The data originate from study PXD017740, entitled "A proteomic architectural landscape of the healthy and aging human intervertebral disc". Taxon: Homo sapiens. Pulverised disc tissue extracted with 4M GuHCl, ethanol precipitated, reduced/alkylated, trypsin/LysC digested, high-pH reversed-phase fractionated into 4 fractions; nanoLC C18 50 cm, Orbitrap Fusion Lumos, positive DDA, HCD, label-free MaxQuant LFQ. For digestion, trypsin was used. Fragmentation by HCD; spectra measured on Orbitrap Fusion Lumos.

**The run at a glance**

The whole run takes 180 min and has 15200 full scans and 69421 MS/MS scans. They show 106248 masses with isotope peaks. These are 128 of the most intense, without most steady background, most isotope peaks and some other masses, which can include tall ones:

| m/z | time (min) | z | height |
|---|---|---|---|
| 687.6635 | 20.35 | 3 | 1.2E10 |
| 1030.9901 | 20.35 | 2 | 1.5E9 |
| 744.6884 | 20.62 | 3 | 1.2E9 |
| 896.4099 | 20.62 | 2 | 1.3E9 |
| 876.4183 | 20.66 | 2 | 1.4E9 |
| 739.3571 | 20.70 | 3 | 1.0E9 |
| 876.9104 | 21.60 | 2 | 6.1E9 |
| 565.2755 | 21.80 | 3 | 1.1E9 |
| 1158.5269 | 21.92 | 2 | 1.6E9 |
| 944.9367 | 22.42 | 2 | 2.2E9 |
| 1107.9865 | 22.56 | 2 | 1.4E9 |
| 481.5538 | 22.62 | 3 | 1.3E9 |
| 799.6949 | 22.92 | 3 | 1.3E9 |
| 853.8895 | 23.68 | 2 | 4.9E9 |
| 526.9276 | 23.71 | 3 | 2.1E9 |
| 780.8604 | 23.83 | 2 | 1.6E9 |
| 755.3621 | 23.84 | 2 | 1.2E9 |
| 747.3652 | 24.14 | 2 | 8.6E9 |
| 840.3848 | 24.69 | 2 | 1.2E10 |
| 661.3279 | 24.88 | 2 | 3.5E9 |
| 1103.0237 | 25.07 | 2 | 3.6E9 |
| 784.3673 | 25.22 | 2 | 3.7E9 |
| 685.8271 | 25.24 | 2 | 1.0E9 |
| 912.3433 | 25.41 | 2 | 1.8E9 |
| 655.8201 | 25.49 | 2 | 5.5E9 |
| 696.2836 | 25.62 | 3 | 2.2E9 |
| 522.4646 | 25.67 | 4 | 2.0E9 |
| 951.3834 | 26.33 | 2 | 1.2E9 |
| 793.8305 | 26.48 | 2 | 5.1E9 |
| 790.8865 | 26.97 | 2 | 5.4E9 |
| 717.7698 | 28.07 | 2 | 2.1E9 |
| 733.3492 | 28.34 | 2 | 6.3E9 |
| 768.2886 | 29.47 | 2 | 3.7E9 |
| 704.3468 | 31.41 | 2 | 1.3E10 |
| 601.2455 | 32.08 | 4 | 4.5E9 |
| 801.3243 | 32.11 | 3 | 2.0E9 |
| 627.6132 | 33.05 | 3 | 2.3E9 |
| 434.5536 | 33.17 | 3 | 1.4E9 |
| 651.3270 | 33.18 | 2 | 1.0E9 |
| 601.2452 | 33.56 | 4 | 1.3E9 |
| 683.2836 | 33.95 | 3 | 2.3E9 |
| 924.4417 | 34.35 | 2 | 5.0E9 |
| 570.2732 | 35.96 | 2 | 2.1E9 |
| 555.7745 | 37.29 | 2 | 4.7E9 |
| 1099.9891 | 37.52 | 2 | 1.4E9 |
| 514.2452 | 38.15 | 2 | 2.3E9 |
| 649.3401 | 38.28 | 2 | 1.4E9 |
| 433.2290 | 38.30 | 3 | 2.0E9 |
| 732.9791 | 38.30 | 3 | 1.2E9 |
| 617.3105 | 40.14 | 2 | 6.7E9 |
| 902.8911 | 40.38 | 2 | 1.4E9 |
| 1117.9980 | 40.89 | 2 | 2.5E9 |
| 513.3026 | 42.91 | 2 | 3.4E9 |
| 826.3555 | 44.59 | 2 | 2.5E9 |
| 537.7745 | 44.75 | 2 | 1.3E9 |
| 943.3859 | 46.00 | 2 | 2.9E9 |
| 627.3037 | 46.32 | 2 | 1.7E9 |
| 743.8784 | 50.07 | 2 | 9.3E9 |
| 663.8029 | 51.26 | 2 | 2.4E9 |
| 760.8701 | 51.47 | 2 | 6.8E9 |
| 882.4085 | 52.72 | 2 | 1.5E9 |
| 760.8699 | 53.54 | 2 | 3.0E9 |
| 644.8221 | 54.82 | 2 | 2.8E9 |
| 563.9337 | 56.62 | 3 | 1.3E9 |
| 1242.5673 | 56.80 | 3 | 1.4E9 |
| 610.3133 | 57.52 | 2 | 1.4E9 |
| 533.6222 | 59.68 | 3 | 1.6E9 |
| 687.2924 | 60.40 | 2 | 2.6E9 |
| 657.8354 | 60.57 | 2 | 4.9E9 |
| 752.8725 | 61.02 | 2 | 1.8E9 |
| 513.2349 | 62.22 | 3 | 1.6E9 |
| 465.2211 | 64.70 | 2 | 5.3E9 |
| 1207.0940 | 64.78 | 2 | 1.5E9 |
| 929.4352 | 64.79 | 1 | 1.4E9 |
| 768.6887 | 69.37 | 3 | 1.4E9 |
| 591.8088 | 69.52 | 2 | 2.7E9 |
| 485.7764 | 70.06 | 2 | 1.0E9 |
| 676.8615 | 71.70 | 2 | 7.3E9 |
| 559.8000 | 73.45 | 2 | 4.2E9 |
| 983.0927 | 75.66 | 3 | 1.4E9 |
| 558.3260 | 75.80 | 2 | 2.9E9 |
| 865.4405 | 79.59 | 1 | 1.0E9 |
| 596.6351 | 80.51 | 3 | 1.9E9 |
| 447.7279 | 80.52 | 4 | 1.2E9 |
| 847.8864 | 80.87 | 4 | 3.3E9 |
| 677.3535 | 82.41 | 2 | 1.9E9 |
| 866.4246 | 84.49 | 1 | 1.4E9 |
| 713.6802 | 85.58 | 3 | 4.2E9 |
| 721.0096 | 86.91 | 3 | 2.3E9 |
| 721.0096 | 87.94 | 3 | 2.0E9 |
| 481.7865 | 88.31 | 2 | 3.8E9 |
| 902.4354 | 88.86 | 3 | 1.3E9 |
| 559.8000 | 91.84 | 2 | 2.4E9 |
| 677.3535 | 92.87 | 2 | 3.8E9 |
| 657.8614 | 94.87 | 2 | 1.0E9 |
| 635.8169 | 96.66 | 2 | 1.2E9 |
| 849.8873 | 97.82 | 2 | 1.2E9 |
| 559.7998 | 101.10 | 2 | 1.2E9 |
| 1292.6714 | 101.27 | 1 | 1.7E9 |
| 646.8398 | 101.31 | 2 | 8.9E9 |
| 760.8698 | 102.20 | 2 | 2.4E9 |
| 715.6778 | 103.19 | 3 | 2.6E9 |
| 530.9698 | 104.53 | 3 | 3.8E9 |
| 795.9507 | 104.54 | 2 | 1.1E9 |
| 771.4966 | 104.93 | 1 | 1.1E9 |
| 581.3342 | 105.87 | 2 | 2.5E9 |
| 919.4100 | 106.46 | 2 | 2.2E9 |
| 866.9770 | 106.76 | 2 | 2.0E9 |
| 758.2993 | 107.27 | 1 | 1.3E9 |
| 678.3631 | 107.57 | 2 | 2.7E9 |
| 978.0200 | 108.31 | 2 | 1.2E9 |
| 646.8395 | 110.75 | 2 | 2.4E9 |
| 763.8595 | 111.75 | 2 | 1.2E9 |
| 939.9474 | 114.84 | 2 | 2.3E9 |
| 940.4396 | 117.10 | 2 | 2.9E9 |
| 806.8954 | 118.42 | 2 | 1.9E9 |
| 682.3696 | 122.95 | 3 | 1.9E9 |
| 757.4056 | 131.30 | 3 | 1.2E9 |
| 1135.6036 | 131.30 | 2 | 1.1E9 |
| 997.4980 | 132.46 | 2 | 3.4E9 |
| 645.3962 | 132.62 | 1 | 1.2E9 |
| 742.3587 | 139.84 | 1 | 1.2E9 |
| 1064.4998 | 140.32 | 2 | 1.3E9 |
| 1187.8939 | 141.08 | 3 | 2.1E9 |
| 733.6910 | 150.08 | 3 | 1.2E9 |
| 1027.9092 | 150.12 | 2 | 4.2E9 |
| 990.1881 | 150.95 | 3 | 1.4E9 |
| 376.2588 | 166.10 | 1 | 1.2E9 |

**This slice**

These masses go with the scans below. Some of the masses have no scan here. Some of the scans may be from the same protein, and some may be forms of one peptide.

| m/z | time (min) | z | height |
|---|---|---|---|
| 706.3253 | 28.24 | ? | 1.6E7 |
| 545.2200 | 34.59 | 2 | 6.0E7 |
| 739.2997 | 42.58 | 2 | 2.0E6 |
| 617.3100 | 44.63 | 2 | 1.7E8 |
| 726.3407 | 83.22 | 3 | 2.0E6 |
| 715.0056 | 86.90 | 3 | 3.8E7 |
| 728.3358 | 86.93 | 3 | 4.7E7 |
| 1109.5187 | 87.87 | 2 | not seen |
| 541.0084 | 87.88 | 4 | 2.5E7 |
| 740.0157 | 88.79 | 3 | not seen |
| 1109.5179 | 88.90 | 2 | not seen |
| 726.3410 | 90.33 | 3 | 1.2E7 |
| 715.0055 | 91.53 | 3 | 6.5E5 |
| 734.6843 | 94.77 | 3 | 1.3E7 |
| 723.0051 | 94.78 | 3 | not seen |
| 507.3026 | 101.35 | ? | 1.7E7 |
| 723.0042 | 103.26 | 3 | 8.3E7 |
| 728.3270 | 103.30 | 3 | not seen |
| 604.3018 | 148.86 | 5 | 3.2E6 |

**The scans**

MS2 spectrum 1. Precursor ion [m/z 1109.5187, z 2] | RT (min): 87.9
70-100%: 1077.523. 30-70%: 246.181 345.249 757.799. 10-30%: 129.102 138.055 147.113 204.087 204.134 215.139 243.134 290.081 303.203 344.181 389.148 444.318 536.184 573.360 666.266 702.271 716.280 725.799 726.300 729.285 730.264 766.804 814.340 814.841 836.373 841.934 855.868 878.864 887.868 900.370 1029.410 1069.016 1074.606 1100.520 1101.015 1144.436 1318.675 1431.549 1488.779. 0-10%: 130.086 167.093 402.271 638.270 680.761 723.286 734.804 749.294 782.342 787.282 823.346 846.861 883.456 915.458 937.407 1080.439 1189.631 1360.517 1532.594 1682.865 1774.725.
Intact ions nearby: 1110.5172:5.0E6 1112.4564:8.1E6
Candidate: C[Carbamidomethyl]EVM[Oxidation]H[Carbamidomethyl]GIEDSEATLEVVVK (high)
Protein: Aggrecan core protein (ACAN, P16112)
Identified fragments: 129.102 (y(1)-H2O), 130.086 (y(1)-NH3), 147.113 (y(1)), 215.139 (int(TL)), 243.134 (int(IE)), 246.181 (y(2)), 290.081 (b(2)), 344.181 (int(TLE)), 345.249 (y(3)), 389.148 (b(3)), 444.318 (y(4)), 536.184 (b(4)), 573.360 (y(5)), 666.266 (b(5)-CH4SO), 680.761 (b(11)++), 702.271 (a(5)), 716.280 (b(12)++), 723.286 (b(6)-CH4SO), 730.264 (b(5)), 757.799 (b(13)-H2O++), 766.804 (b(13)++), 787.282 (b(6)), 814.340 (b(14)-H2O++), 814.841 (b(14)-H2O++ 13C), 823.346 (b(14)++), 836.373 (b(7)-CH4SO), 841.934 (y(15)++), 878.864 (b(15)-H2O++), 883.456 (y(16)-CH4SO++), 887.868 (b(15)++), 900.370 (b(7)), 915.458 (y(16)++), 937.407 (b(16)++), 1029.410 (b(8)), 1074.606 (y(10)), 1077.523 (prec-CH4SO++), 1080.439 (b(9)-CH4SO), 1100.520 (prec-H2O++), 1101.015 (prec-NH3++), 1144.436 (b(9)), 1189.631 (y(11)), 1318.675 (y(12)), 1360.517 (b(11)), 1431.549 (b(12)), 1488.779 (y(14)), 1532.594 (b(13)), 1682.865 (y(15)), 1774.725 (b(15))

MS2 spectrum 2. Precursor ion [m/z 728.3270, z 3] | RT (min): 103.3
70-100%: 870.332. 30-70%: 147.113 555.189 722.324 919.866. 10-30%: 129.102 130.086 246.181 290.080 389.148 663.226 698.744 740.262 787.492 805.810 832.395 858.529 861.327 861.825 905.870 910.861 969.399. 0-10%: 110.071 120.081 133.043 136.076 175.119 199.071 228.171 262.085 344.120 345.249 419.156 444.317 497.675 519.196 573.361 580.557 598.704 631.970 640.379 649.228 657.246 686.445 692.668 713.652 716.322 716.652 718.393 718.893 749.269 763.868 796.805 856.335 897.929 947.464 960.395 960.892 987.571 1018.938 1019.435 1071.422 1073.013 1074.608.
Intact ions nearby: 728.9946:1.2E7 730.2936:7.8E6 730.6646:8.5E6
Against scan 1, this peptide measures about 35.06 Da lighter. Recurring here: that scan's b(2), b(3), y(1), y(2), y(3), y(4), y(5) and y(10). Moved by the same mass, divided by the ion's charge: scan 1's b(11)++ to 663.226, b(12)++ to 698.744, b(13)++ to 749.269, b(14)++ to 805.810, b(15)++ to 870.332.
Candidate: C[Carbamidomethyl]EVMHGIEDSEATLEVVVK, carrying a calcium ion in place of two protons (+37.947 Da) at an undetermined site (high)
Protein: Aggrecan core protein (ACAN, P16112)
Identified fragments: 110.071 (immonium H), 129.102 (y(1)-H2O), 130.086 (y(1)-NH3), 133.043 (a(1)), 147.113 (y(1)), 228.171 (y(2)-H2O), 246.181 (y(2)), 262.085 (a(2)), 290.080 (b(2)), 345.249 (y(3)), 389.148 (b(3)), 444.317 (y(4)), 497.675 (b(8)++), 555.189 (b(9)++), 573.361 (y(5)), 598.704 (b(10)++), 631.970 (y(17)+++), 657.246 (b(5)), 663.226 (b(11)++), 686.445 (y(6)), 698.744 (b(12)++), 722.324 (prec-H2O+++), 740.262 (b(13)-H2O++), 749.269 (b(13)++), 763.868 (y(14)++), 787.492 (y(7)), 796.805 (b(14)-H2O++), 805.810 (b(14)++), 832.395 (y(15)++), 858.529 (y(8)), 861.327 (b(15)-H2O++), 861.825 (b(15)-H2O++ 13C), 870.332 (b(15)++), 910.861 (b(16)-H2O++), 919.866 (b(16)++), 960.395 (b(17)-H2O++), 960.892 (b(17)-H2O++ 13C), 969.399 (b(17)++), 987.571 (y(9)), 1018.938 (b(18)++), 1019.435 (b(18)++ 13C), 1074.608 (y(10))

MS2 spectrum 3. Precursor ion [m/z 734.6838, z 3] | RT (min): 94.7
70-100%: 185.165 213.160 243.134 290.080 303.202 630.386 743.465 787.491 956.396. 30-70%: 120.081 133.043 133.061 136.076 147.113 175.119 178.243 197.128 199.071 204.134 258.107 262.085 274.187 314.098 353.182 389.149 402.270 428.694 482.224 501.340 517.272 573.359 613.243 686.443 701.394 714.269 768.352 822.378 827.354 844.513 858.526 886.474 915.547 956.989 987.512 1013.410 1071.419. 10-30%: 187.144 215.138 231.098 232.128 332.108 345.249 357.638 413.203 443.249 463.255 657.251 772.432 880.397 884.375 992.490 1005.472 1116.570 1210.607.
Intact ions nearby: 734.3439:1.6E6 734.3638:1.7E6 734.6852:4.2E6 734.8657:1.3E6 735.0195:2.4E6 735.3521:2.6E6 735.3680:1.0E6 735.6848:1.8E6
Candidate: unassigned

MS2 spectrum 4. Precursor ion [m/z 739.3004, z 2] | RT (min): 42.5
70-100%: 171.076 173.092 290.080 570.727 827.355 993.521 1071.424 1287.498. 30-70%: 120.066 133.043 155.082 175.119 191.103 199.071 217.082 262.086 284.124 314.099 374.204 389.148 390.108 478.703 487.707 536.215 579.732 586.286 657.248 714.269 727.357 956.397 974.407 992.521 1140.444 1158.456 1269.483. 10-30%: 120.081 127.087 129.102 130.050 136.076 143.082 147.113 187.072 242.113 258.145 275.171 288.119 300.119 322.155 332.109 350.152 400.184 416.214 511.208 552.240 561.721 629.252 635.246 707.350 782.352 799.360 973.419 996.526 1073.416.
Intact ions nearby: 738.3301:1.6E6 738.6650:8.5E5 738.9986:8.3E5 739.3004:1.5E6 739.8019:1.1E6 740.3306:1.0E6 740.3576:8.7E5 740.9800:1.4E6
Against scan 2, the neutral mass is about 705.37 Da lighter. Shared peaks include that scan's b(2), b(3) and b(5).
Candidate: C[Carbamidomethyl]EVMHGIEDSEAT (very high)
Protein: Aggrecan core protein (ACAN, P16112)
Identified fragments: 120.066 (y(1)), 133.043 (a(1)), 173.092 (y(2)-H2O), 191.103 (y(2)), 199.071 (int(SE-H2O)), 217.082 (int(SE)), 262.086 (a(2)), 288.119 (int(SEA)), 290.080 (b(2)), 314.099 (int(EDS-H2O)), 332.109 (int(EDS)), 389.148 (b(3)), 478.703 (b(8)++), 536.215 (b(9)++), 570.727 (b(10)-H2O++), 579.732 (b(10)++), 629.252 (a(5)), 635.246 (b(11)-H2O++), 657.248 (b(5)), 714.269 (b(6)), 799.360 (a(7)), 827.355 (b(7)), 956.397 (b(8)), 1071.424 (b(9)), 1140.444 (b(10)-H2O), 1158.456 (b(10)), 1269.483 (b(11)-H2O), 1287.498 (b(11))

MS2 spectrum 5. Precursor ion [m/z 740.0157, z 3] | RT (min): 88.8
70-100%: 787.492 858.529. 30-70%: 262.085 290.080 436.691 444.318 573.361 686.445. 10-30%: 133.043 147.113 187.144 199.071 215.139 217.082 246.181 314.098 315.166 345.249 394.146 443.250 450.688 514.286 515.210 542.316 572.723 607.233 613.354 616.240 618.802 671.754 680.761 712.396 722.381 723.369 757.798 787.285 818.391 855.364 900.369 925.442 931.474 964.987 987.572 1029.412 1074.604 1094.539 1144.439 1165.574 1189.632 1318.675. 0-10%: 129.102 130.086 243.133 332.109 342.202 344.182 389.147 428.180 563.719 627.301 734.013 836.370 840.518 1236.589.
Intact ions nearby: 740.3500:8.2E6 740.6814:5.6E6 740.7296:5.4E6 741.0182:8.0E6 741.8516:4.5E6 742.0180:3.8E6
Same neutral mass as scan 1, in a different charge state. Shared peaks include scan 1's y(1), y(2), y(3), y(4), y(5), y(10), y(11) and y(12).
Candidate: C[Carbamidomethyl]EVM[Oxidation]H[Carbamidomethyl]GIEDSEATLEVVVK (moderate)
Protein: Aggrecan core protein (ACAN, P16112), if the peptide is right
Identified fragments: 129.102 (y(1)-H2O), 130.086 (y(1)-NH3), 133.043 (a(1)), 147.113 (y(1)), 187.144 (int(TL-CO)), 199.071 (int(SE-H2O)), 215.139 (int(TL)), 217.082 (int(SE)), 243.133 (int(IE)), 246.181 (y(2)), 262.085 (a(2)), 290.080 (b(2)), 314.098 (int(EDS-H2O)), 332.109 (int(EDS)), 342.202 (int(LEV)), 344.182 (int(TLE)), 345.249 (y(3)), 389.147 (b(3)), 394.146 (b(6)++), 443.250 (int(TLEV)), 444.318 (y(4)), 450.688 (b(7)++), 515.210 (b(8)++), 563.719 (b(9)-H2O++), 572.723 (b(9)++), 573.361 (y(5)), 607.233 (b(10)-H2O++), 616.240 (b(10)++), 671.754 (b(11)-H2O++), 680.761 (b(11)++), 686.445 (y(6)), 734.013 (prec-H2O+++), 757.798 (b(13)-H2O++), 787.285 (b(6)), 787.492 (y(7)), 836.370 (b(7)-CH4SO), 840.518 (y(8)-H2O), 858.529 (y(8)), 900.369 (b(7)), 964.987 (y(17)++), 987.572 (y(9)), 1029.412 (b(8)), 1074.604 (y(10)), 1144.439 (b(9)), 1189.632 (y(11)), 1318.675 (y(12))

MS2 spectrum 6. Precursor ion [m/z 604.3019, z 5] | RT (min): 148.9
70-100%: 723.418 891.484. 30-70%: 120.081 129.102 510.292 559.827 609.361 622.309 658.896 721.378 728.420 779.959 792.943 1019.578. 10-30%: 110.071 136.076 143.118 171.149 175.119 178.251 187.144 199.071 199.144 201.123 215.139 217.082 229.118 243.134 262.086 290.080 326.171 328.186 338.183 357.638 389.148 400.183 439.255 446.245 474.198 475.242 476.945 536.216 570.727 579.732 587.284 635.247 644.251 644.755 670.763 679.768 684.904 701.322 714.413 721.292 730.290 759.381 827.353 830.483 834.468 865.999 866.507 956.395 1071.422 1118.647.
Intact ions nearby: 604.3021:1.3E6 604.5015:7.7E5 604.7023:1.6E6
Against scan 4, the neutral mass is about 1539.89 Da heavier. Recurring here: that scan's b(2), b(3), b(7), b(8), b(9), b(9)++ and b(10)++.
Candidate: C[Carbamidomethyl]EVMHGIEDSEATLEVVVKGIVFHYR (very high)
Protein: Aggrecan core protein (ACAN, P16112)
Identified fragments: 110.071 (immonium H), 120.081 (immonium F), 136.076 (immonium Y), 171.149 (int(VV-CO)), 175.119 (y(1)), 187.144 (int(TL-CO)), 199.071 (int(SE-H2O)), 199.144 (int(VV)), 201.123 (int(EV-CO)), 215.139 (int(TL)), 217.082 (int(SE)), 229.118 (int(EV)), 243.134 (int(IE)), 262.086 (a(2)), 290.080 (b(2)), 328.186 (int(EVV)), 338.183 (y(2)), 357.638 (b(6)++), 389.148 (b(3)), 446.245 (y(7)++), 475.242 (y(3)), 510.292 (y(8)++), 536.216 (b(9)++), 559.827 (y(9)++), 570.727 (b(10)-H2O++), 579.732 (b(10)++), 609.361 (y(10)++), 622.309 (y(4)), 635.247 (b(11)-H2O++), 644.251 (b(11)++), 644.755 (b(11)++ 13C), 658.896 (y(11)++), 670.763 (b(12)-H2O++), 679.768 (b(12)++), 714.413 (y(12)-H2O++), 721.292 (b(13)-H2O++), 721.378 (y(5)), 723.418 (y(12)++), 730.290 (b(13)++), 779.959 (y(13)++), 827.353 (b(7)), 830.483 (y(14)++), 834.468 (y(6)), 865.999 (y(15)++), 866.507 (y(15)++ 13C), 891.484 (y(7)), 956.395 (b(8)), 1019.578 (y(8)), 1071.422 (b(9)), 1118.647 (y(9))

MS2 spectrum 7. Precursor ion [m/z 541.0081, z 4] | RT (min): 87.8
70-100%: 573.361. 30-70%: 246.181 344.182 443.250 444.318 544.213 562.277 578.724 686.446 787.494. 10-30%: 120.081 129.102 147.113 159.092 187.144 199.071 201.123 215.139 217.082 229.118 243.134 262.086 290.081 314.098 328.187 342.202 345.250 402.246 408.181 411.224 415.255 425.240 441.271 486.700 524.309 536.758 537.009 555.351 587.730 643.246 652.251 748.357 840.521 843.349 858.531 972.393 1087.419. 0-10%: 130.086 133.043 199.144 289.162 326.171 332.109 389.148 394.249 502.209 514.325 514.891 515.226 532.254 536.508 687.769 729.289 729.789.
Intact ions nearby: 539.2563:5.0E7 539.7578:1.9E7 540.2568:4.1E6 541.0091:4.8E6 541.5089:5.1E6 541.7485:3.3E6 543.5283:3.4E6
Relative to scan 1, this peptide measures about 57.02 Da lighter. The peaks in common include scan 1's b(2), b(3), y(1), y(2), y(3), y(4) and y(5). Shifted by that mass, divided by the ion's charge: scan 1's b(7) to 843.349, b(8) to 972.393, b(9) to 1087.419, b(11)++ to 652.251, b(12)++ to 687.769.
Candidate: C[Carbamidomethyl]EVM[Oxidation]HGIEDSEATLEVVVK (very high)
Protein: Aggrecan core protein (ACAN, P16112)
Identified fragments: 129.102 (y(1)-H2O), 130.086 (y(1)-NH3), 133.043 (a(1)), 147.113 (y(1)), 187.144 (int(TL-CO)), 199.071 (int(SE-H2O)), 199.144 (int(VV)), 201.123 (int(EV-CO)), 215.139 (int(TL)), 217.082 (int(SE)), 229.118 (int(EV)), 243.134 (int(IE)), 246.181 (y(2)), 262.086 (a(2)), 290.081 (b(2)), 314.098 (int(EDS-H2O)), 326.171 (int(TLE-H2O)), 328.187 (int(EVV)), 332.109 (int(EDS)), 342.202 (int(LEV)), 344.182 (int(TLE)), 345.250 (y(3)), 389.148 (b(3)), 394.249 (y(7)++), 441.271 (int(LEVV)), 443.250 (int(TLEV)), 444.318 (y(4)), 486.700 (b(8)++), 536.508 (prec-H2O++++), 536.758 (prec-NH3++++), 537.009 (prec-NH3++++ 13C), 544.213 (b(9)++), 555.351 (y(5)-H2O), 573.361 (y(5)), 578.724 (b(10)-H2O++), 587.730 (b(10)++), 643.246 (b(11)-H2O++), 652.251 (b(11)++), 686.446 (y(6)), 687.769 (b(12)++), 729.289 (b(13)-H2O++), 729.789 (b(13)-H2O++ 13C), 787.494 (y(7)), 840.521 (y(8)-H2O), 843.349 (b(7)), 858.531 (y(8)), 972.393 (b(8)), 1087.419 (b(9))

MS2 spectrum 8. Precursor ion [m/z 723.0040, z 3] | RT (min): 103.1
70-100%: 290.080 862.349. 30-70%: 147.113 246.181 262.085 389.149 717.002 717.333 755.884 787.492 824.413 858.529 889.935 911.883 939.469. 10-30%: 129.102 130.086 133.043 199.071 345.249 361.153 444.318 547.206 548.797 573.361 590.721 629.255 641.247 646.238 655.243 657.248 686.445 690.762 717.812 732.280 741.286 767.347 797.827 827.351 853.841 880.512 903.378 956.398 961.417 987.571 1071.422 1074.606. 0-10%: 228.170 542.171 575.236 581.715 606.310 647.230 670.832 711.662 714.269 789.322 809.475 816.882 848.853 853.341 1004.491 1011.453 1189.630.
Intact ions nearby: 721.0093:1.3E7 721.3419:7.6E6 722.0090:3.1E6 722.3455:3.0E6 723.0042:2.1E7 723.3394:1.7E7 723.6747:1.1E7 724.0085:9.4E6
Against scan 7, the neutral mass is about 5.99 Da heavier. Shared peaks include scan 7's y(1), y(2), y(3), y(4), y(5), y(6), y(7) and y(8). Moved by the same mass, divided by the ion's charge: that scan's b(9)++ to 547.206, b(10)++ to 590.721, b(11)++ to 655.243, b(12)++ to 690.762.
Candidate: C[Carbamidomethyl]EVMHGIEDSEATLEVVVK, carrying a sodium ion in place of a proton (+21.982 Da) at an undetermined site (high)
Protein: Aggrecan core protein (ACAN, P16112)
Identified fragments: 129.102 (y(1)-H2O), 130.086 (y(1)-NH3), 133.043 (a(1)), 147.113 (y(1)), 228.170 (y(2)-H2O), 246.181 (y(2)), 262.085 (a(2)), 290.080 (b(2)), 345.249 (y(3)), 361.153 (a(3)), 389.149 (b(3)), 444.318 (y(4)), 547.206 (b(9)++), 573.361 (y(5)), 581.715 (b(10)-H2O++), 590.721 (b(10)++), 606.310 (y(11)++), 629.255 (a(5)), 646.238 (b(11)-H2O++), 655.243 (b(11)++), 657.248 (b(5)), 670.832 (y(12)++), 686.445 (y(6)), 690.762 (b(12)++), 714.269 (b(6)), 717.002 (prec-H2O+++), 717.333 (prec-NH3+++), 732.280 (b(13)-H2O++), 741.286 (b(13)++), 755.884 (y(14)++), 787.492 (y(7)), 797.827 (b(14)++), 824.413 (y(15)++), 827.351 (b(7)), 853.341 (b(15)-H2O++), 858.529 (y(8)), 862.349 (b(15)++), 889.935 (y(16)++), 911.883 (b(16)++), 939.469 (y(17)++), 956.398 (b(8)), 961.417 (b(17)++), 987.571 (y(9)), 1074.606 (y(10))

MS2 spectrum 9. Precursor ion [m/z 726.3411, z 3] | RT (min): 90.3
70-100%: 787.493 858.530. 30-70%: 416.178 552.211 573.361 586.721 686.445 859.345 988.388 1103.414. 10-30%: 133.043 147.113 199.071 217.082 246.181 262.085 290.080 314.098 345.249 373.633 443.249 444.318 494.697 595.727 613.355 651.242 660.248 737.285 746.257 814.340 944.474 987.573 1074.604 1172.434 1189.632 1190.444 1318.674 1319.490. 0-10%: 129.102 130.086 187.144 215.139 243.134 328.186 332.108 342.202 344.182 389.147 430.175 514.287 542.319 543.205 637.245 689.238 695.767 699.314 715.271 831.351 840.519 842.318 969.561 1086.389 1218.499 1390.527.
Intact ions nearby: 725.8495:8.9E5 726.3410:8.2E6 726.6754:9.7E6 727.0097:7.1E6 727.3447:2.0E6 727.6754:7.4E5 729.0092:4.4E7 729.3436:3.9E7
Against scan 2, the neutral mass is about 5.96 Da lighter. Recurring here: scan 2's y(3), y(4), y(5), y(6), y(7), y(8), y(9) and y(10). Shifted by that mass, divided by the ion's charge: scan 2's b(8)++ to 494.697, b(9)++ to 552.211, b(10)++ to 595.727, b(11)++ to 660.248, b(12)++ to 695.767.
Candidate: C[Carbamidomethyl]EVM[Dioxidation]HGIEDSEATLEVVVK (high)
Protein: Aggrecan core protein (ACAN, P16112)
Identified fragments: 129.102 (y(1)-H2O), 130.086 (y(1)-NH3), 133.043 (a(1)), 147.113 (y(1)), 187.144 (int(TL-CO)), 199.071 (int(SE-H2O)), 215.139 (int(TL)), 217.082 (int(SE)), 243.134 (int(IE)), 246.181 (y(2)), 262.085 (a(2)), 290.080 (b(2)), 314.098 (int(EDS-H2O)), 328.186 (int(EVV)), 332.108 (int(EDS)), 342.202 (int(LEV)), 344.182 (int(TLE)), 345.249 (y(3)), 373.633 (b(6)++), 389.147 (b(3)), 430.175 (b(7)++), 443.249 (int(TLEV)), 444.318 (y(4)), 494.697 (b(8)++), 543.205 (b(9)-H2O++), 552.211 (b(9)++), 573.361 (y(5)), 586.721 (b(10)-H2O++), 595.727 (b(10)++), 651.242 (b(11)-H2O++), 660.248 (b(11)++), 686.445 (y(6)), 689.238 (b(5)), 695.767 (b(12)++), 737.285 (b(13)-H2O++), 746.257 (b(6)), 787.493 (y(7)), 831.351 (a(7)), 840.519 (y(8)-H2O), 858.530 (y(8)), 859.345 (b(7)), 944.474 (y(17)++), 969.561 (y(9)-H2O), 987.573 (y(9)), 988.388 (b(8)), 1074.604 (y(10)), 1103.414 (b(9)), 1172.434 (b(10)-H2O), 1189.632 (y(11)), 1190.444 (b(10)), 1318.674 (y(12)), 1319.490 (b(11)), 1390.527 (b(12))

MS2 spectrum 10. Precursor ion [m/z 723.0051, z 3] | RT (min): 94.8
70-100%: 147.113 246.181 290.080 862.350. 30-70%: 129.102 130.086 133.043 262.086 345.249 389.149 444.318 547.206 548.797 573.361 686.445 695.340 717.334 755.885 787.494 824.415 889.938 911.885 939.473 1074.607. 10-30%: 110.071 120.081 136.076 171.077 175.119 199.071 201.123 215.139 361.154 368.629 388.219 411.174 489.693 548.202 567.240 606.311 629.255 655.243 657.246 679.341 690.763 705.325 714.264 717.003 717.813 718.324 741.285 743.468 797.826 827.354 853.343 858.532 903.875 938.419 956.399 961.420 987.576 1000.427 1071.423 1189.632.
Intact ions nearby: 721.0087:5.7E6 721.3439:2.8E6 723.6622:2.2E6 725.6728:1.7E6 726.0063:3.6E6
Same precursor as scan 8, but 8 min earlier. A modification may sit on another residue here, which would move the fragments between the two sites. Shared peaks include scan 8's y(7), y(8), y(9), y(10), y(14)++, y(15)++, y(16)++ and y(17)++.
Candidate: C[Carbamidomethyl]EVMHGIEDSEATLEVVVK and a sodium ion in place of a proton (+21.982 Da), position not fixed by the fragments (high)
Protein: Aggrecan core protein (ACAN, P16112)
Identified fragments: 110.071 (immonium H), 129.102 (y(1)-H2O), 130.086 (y(1)-NH3), 133.043 (a(1)), 147.113 (y(1)), 215.139 (int(TL)), 246.181 (y(2)), 262.086 (a(2)), 290.080 (b(2)), 345.249 (y(3)), 361.154 (a(3)), 389.149 (b(3)), 444.318 (y(4)), 489.693 (b(8)++), 547.206 (b(9)++), 573.361 (y(5)), 629.255 (a(5)), 655.243 (b(11)++), 657.246 (b(5)), 686.445 (y(6)), 690.763 (b(12)++), 714.264 (b(6)), 717.003 (prec-H2O+++), 717.334 (prec-NH3+++), 741.285 (b(13)++), 755.885 (y(14)++), 787.494 (y(7)), 797.826 (b(14)++), 824.415 (y(15)++), 827.354 (b(7)), 853.343 (b(15)-H2O++), 858.532 (y(8)), 862.350 (b(15)++), 889.938 (y(16)++), 911.885 (b(16)++), 939.473 (y(17)++), 961.420 (b(17)++), 987.576 (y(9)), 1074.607 (y(10)), 1189.632 (y(11))

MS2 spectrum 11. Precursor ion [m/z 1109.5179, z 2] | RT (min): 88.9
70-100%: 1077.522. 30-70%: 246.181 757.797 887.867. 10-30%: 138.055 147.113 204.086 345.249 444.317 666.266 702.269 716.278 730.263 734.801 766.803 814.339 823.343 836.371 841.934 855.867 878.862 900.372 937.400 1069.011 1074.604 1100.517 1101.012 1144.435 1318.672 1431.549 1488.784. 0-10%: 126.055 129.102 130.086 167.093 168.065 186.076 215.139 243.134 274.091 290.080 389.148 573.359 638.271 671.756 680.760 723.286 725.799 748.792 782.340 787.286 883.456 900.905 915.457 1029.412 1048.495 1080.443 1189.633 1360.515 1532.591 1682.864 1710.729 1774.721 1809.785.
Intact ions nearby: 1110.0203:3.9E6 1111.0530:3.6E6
The same precursor as scan 1. Recurring here: scan 1's y(5), y(10), y(11), y(12), y(14), y(15), y(15)++ and y(16)++.
Candidate: C[Carbamidomethyl]EVM[Oxidation]H[Carbamidomethyl]GIEDSEATLEVVVK (high)
Protein: Aggrecan core protein (ACAN, P16112)
Identified fragments: 129.102 (y(1)-H2O), 130.086 (y(1)-NH3), 147.113 (y(1)), 215.139 (int(TL)), 243.134 (int(IE)), 246.181 (y(2)), 290.080 (b(2)), 345.249 (y(3)), 389.148 (b(3)), 444.317 (y(4)), 573.359 (y(5)), 666.266 (b(5)-CH4SO), 671.756 (b(11)-H2O++), 680.760 (b(11)++), 702.269 (a(5)), 716.278 (b(12)++), 723.286 (b(6)-CH4SO), 730.263 (b(5)), 757.797 (b(13)-H2O++), 766.803 (b(13)++), 787.286 (b(6)), 814.339 (b(14)-H2O++), 823.343 (b(14)++), 836.371 (b(7)-CH4SO), 841.934 (y(15)++), 878.862 (b(15)-H2O++), 883.456 (y(16)-CH4SO++), 887.867 (b(15)++), 900.372 (b(7)), 915.457 (y(16)++), 937.400 (b(16)++), 1029.412 (b(8)), 1074.604 (y(10)), 1077.522 (prec-CH4SO++), 1080.443 (b(9)-CH4SO), 1100.517 (prec-H2O++), 1101.012 (prec-NH3++), 1144.435 (b(9)), 1189.633 (y(11)), 1318.672 (y(12)), 1360.515 (b(11)), 1431.549 (b(12)), 1488.784 (y(14)), 1532.591 (b(13)), 1682.864 (y(15)), 1710.729 (b(15)-CH4SO), 1774.721 (b(15)), 1809.785 (b(16)-CH4SO)

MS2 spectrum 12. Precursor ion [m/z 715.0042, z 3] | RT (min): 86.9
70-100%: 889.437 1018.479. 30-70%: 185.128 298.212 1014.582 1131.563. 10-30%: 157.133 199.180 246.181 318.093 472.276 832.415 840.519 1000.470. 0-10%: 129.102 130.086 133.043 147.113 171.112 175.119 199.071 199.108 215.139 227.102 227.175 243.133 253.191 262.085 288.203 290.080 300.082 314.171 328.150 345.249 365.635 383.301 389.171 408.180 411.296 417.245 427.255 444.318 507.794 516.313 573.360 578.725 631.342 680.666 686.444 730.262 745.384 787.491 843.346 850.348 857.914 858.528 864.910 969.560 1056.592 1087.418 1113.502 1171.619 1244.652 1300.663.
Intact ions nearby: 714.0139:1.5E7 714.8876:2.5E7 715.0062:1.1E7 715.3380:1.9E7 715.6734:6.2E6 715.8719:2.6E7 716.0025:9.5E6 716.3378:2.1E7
Candidate: unknown

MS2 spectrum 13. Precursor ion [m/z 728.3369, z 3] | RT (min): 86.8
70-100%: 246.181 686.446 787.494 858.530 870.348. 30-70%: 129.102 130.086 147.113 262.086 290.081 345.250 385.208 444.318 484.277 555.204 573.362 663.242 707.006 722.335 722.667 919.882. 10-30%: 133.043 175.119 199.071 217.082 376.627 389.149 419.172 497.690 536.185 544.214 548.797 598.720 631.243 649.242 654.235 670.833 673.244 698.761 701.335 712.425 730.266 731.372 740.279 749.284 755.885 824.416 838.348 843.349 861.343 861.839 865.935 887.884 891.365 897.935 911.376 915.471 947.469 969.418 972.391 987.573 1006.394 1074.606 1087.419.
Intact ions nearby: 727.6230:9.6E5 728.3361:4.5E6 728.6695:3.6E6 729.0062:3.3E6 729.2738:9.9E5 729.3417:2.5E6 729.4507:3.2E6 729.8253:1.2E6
Candidate: no reliable match

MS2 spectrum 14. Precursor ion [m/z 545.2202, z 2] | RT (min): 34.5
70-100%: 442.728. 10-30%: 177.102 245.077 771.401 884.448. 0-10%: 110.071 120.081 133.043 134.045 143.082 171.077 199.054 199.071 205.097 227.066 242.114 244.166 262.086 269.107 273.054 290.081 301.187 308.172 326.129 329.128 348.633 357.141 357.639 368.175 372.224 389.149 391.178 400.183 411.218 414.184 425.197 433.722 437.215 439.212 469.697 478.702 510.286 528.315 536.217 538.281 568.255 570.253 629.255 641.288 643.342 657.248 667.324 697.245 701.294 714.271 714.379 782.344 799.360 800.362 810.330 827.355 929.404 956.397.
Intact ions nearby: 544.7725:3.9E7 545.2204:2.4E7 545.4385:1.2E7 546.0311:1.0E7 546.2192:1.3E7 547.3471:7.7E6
Compared with scan 4, the neutral mass is about 388.16 Da lighter. Shared peaks include that scan's b(2), b(3), b(5), b(6), b(7), b(8) and b(8)++.
Candidate: C[Carbamidomethyl]EVMHGIED (very high)
Protein: Aggrecan core protein (ACAN, P16112)
Identified fragments: 110.071 (immonium H), 133.043 (a(1)), 134.045 (y(1)), 245.077 (y(2)-H2O), 262.086 (a(2)), 290.081 (b(2)), 308.172 (int(HGI)), 326.129 (int(MHG)), 329.128 (b(5)++), 348.633 (b(6)-H2O++), 357.639 (b(6)++), 368.175 (int(VMH)), 389.149 (b(3)), 414.184 (b(7)++), 425.197 (int(VMHG)), 437.215 (int(HGIE)), 439.212 (int(MHGI)), 469.697 (b(8)-H2O++), 478.702 (b(8)++), 536.217 (prec-H2O++), 570.253 (y(5)), 629.255 (a(5)), 657.248 (b(5)), 701.294 (y(6)), 714.271 (b(6)), 782.344 (y(7)-H2O), 799.360 (a(7)), 800.362 (y(7)), 827.355 (b(7)), 929.404 (y(8)), 956.397 (b(8))

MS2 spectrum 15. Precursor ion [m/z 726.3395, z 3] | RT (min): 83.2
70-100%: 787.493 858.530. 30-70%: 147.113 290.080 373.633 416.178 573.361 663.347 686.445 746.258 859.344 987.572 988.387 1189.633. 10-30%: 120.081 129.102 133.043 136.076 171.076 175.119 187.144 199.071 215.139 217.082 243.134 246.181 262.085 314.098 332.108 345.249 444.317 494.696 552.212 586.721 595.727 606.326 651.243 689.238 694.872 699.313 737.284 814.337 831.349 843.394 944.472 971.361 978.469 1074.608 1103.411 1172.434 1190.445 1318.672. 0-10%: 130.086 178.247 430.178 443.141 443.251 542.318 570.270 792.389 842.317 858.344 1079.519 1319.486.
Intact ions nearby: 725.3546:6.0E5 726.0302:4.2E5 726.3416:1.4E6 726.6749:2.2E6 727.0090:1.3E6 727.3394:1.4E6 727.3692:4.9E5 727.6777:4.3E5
The same precursor as scan 9, but 7 min earlier. Recurring here: scan 9's y(6), y(7), y(8), y(9), y(10), y(11), y(12) and y(17)++.
Candidate: C[Carbamidomethyl]EVM[Dioxidation]HGIEDSEATLEVVVK (high)
Protein: Aggrecan core protein (ACAN, P16112)
Identified fragments: 129.102 (y(1)-H2O), 130.086 (y(1)-NH3), 133.043 (a(1)), 147.113 (y(1)), 187.144 (int(TL-CO)), 199.071 (int(SE-H2O)), 215.139 (int(TL)), 217.082 (int(SE)), 243.134 (int(IE)), 246.181 (y(2)), 262.085 (a(2)), 290.080 (b(2)), 314.098 (int(EDS-H2O)), 332.108 (int(EDS)), 345.249 (y(3)), 373.633 (b(6)++), 430.178 (b(7)++), 443.251 (int(TLEV)), 444.317 (y(4)), 494.696 (b(8)++), 552.212 (b(9)++), 573.361 (y(5)), 586.721 (b(10)-H2O++), 595.727 (b(10)++), 651.243 (b(11)-H2O++), 686.445 (y(6)), 689.238 (b(5)), 737.284 (b(13)-H2O++), 746.258 (b(6)), 787.493 (y(7)), 831.349 (a(7)), 858.344 (b(15)-H2O++), 858.530 (y(8)), 859.344 (b(7)), 944.472 (y(17)++), 987.572 (y(9)), 988.387 (b(8)), 1074.608 (y(10)), 1103.411 (b(9)), 1172.434 (b(10)-H2O), 1189.633 (y(11)), 1190.445 (b(10)), 1318.672 (y(12)), 1319.486 (b(11))

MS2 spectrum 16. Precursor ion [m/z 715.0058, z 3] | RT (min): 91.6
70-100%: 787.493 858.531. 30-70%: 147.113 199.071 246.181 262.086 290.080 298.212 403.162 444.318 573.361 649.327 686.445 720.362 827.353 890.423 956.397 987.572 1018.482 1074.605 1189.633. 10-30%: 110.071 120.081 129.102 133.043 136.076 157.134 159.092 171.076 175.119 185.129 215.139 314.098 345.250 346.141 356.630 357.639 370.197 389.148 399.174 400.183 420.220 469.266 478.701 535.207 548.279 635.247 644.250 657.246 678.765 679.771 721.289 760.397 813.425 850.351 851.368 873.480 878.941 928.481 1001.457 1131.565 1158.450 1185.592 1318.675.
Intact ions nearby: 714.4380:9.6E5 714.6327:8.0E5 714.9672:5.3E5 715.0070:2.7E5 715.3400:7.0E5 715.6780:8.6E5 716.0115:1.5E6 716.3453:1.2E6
Candidate: C[Carbamidomethyl]EVM[Oxidation]HGIE[Dehydrated]DSEATLEVVVK (very low); or C[Carbamidomethyl]E[Dehydrated]VM[Oxidation]HGIEDSEATLEVVVK (very low)
Protein: Aggrecan core protein (ACAN, P16112), if the peptide is right
Identified fragments for the leading candidate: 110.071 (immonium H), 129.102 (y(1)-H2O), 133.043 (a(1)), 147.113 (y(1)), 215.139 (int(TL)), 246.181 (y(2)), 262.086 (a(2)), 290.080 (b(2)), 298.212 (int(VVV)), 314.098 (int(E[Dehydrated]DS)), 345.250 (y(3)), 356.630 (b(6)-H2O++), 389.148 (b(3)), 444.318 (y(4)), 535.207 (b(9)++), 573.361 (y(5)), 678.765 (b(12)++), 686.445 (y(6)), 787.493 (y(7)), 850.351 (b(15)++), 858.531 (y(8)), 987.572 (y(9)), 1074.605 (y(10)), 1189.633 (y(11))

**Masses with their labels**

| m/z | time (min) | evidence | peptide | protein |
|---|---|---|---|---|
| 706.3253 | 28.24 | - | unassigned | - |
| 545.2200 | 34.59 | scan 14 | C[Carbamidomethyl]EVMHGIED | ACAN |
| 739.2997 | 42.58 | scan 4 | C[Carbamidomethyl]EVMHGIEDSEAT | ACAN |
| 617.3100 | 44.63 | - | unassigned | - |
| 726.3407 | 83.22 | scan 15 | C[Carbamidomethyl]EVM[Dioxidation]HGIEDSEATLEVVVK | ACAN |
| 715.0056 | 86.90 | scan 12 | unassigned | - |
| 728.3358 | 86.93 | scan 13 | unassigned | - |
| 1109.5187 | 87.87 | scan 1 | C[Carbamidomethyl]EVM[Oxidation]H[Carbamidomethyl]GIEDSEATLEVVVK | ACAN |
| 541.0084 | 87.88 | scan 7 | C[Carbamidomethyl]EVM[Oxidation]HGIEDSEATLEVVVK | ACAN |
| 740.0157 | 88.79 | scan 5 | C[Carbamidomethyl]EVM[Oxidation]H[Carbamidomethyl]GIEDSEATLEVVVK (uncertain) | ACAN, if the peptide is right |
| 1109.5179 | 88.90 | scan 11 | C[Carbamidomethyl]EVM[Oxidation]H[Carbamidomethyl]GIEDSEATLEVVVK | ACAN |
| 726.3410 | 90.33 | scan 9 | C[Carbamidomethyl]EVM[Dioxidation]HGIEDSEATLEVVVK | ACAN |
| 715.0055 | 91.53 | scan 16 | C[Carbamidomethyl]EVM[Oxidation]HGIE[Dehydrated]DSEATLEVVVK (only a guess) | ACAN, if the peptide is right |
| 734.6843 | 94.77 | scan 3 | unassigned | - |
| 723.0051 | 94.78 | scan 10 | C[Carbamidomethyl]EVMHGIEDSEATLEVVVK with a sodium ion in place of a proton (+21.982 Da); the site is not settled | ACAN |
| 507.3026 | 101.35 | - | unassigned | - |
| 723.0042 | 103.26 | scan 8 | C[Carbamidomethyl]EVMHGIEDSEATLEVVVK, carrying a sodium ion in place of a proton (+21.982 Da) at an undetermined site | ACAN |
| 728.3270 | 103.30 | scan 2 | C[Carbamidomethyl]EVMHGIEDSEATLEVVVK + a calcium ion in place of two protons (+37.947 Da) (site open) | ACAN |
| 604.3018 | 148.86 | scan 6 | C[Carbamidomethyl]EVMHGIEDSEATLEVVVKGIVFHYR | ACAN |

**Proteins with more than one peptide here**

- Scans 1, 2, 4, 6, 7, 8, 9, 10, 11, 14 and 15: 4 peptides of Aggrecan core protein (ACAN, P16112). These scans cover residues 133-158 of its 2530 residues. Scans 5 and 16 may belong here too.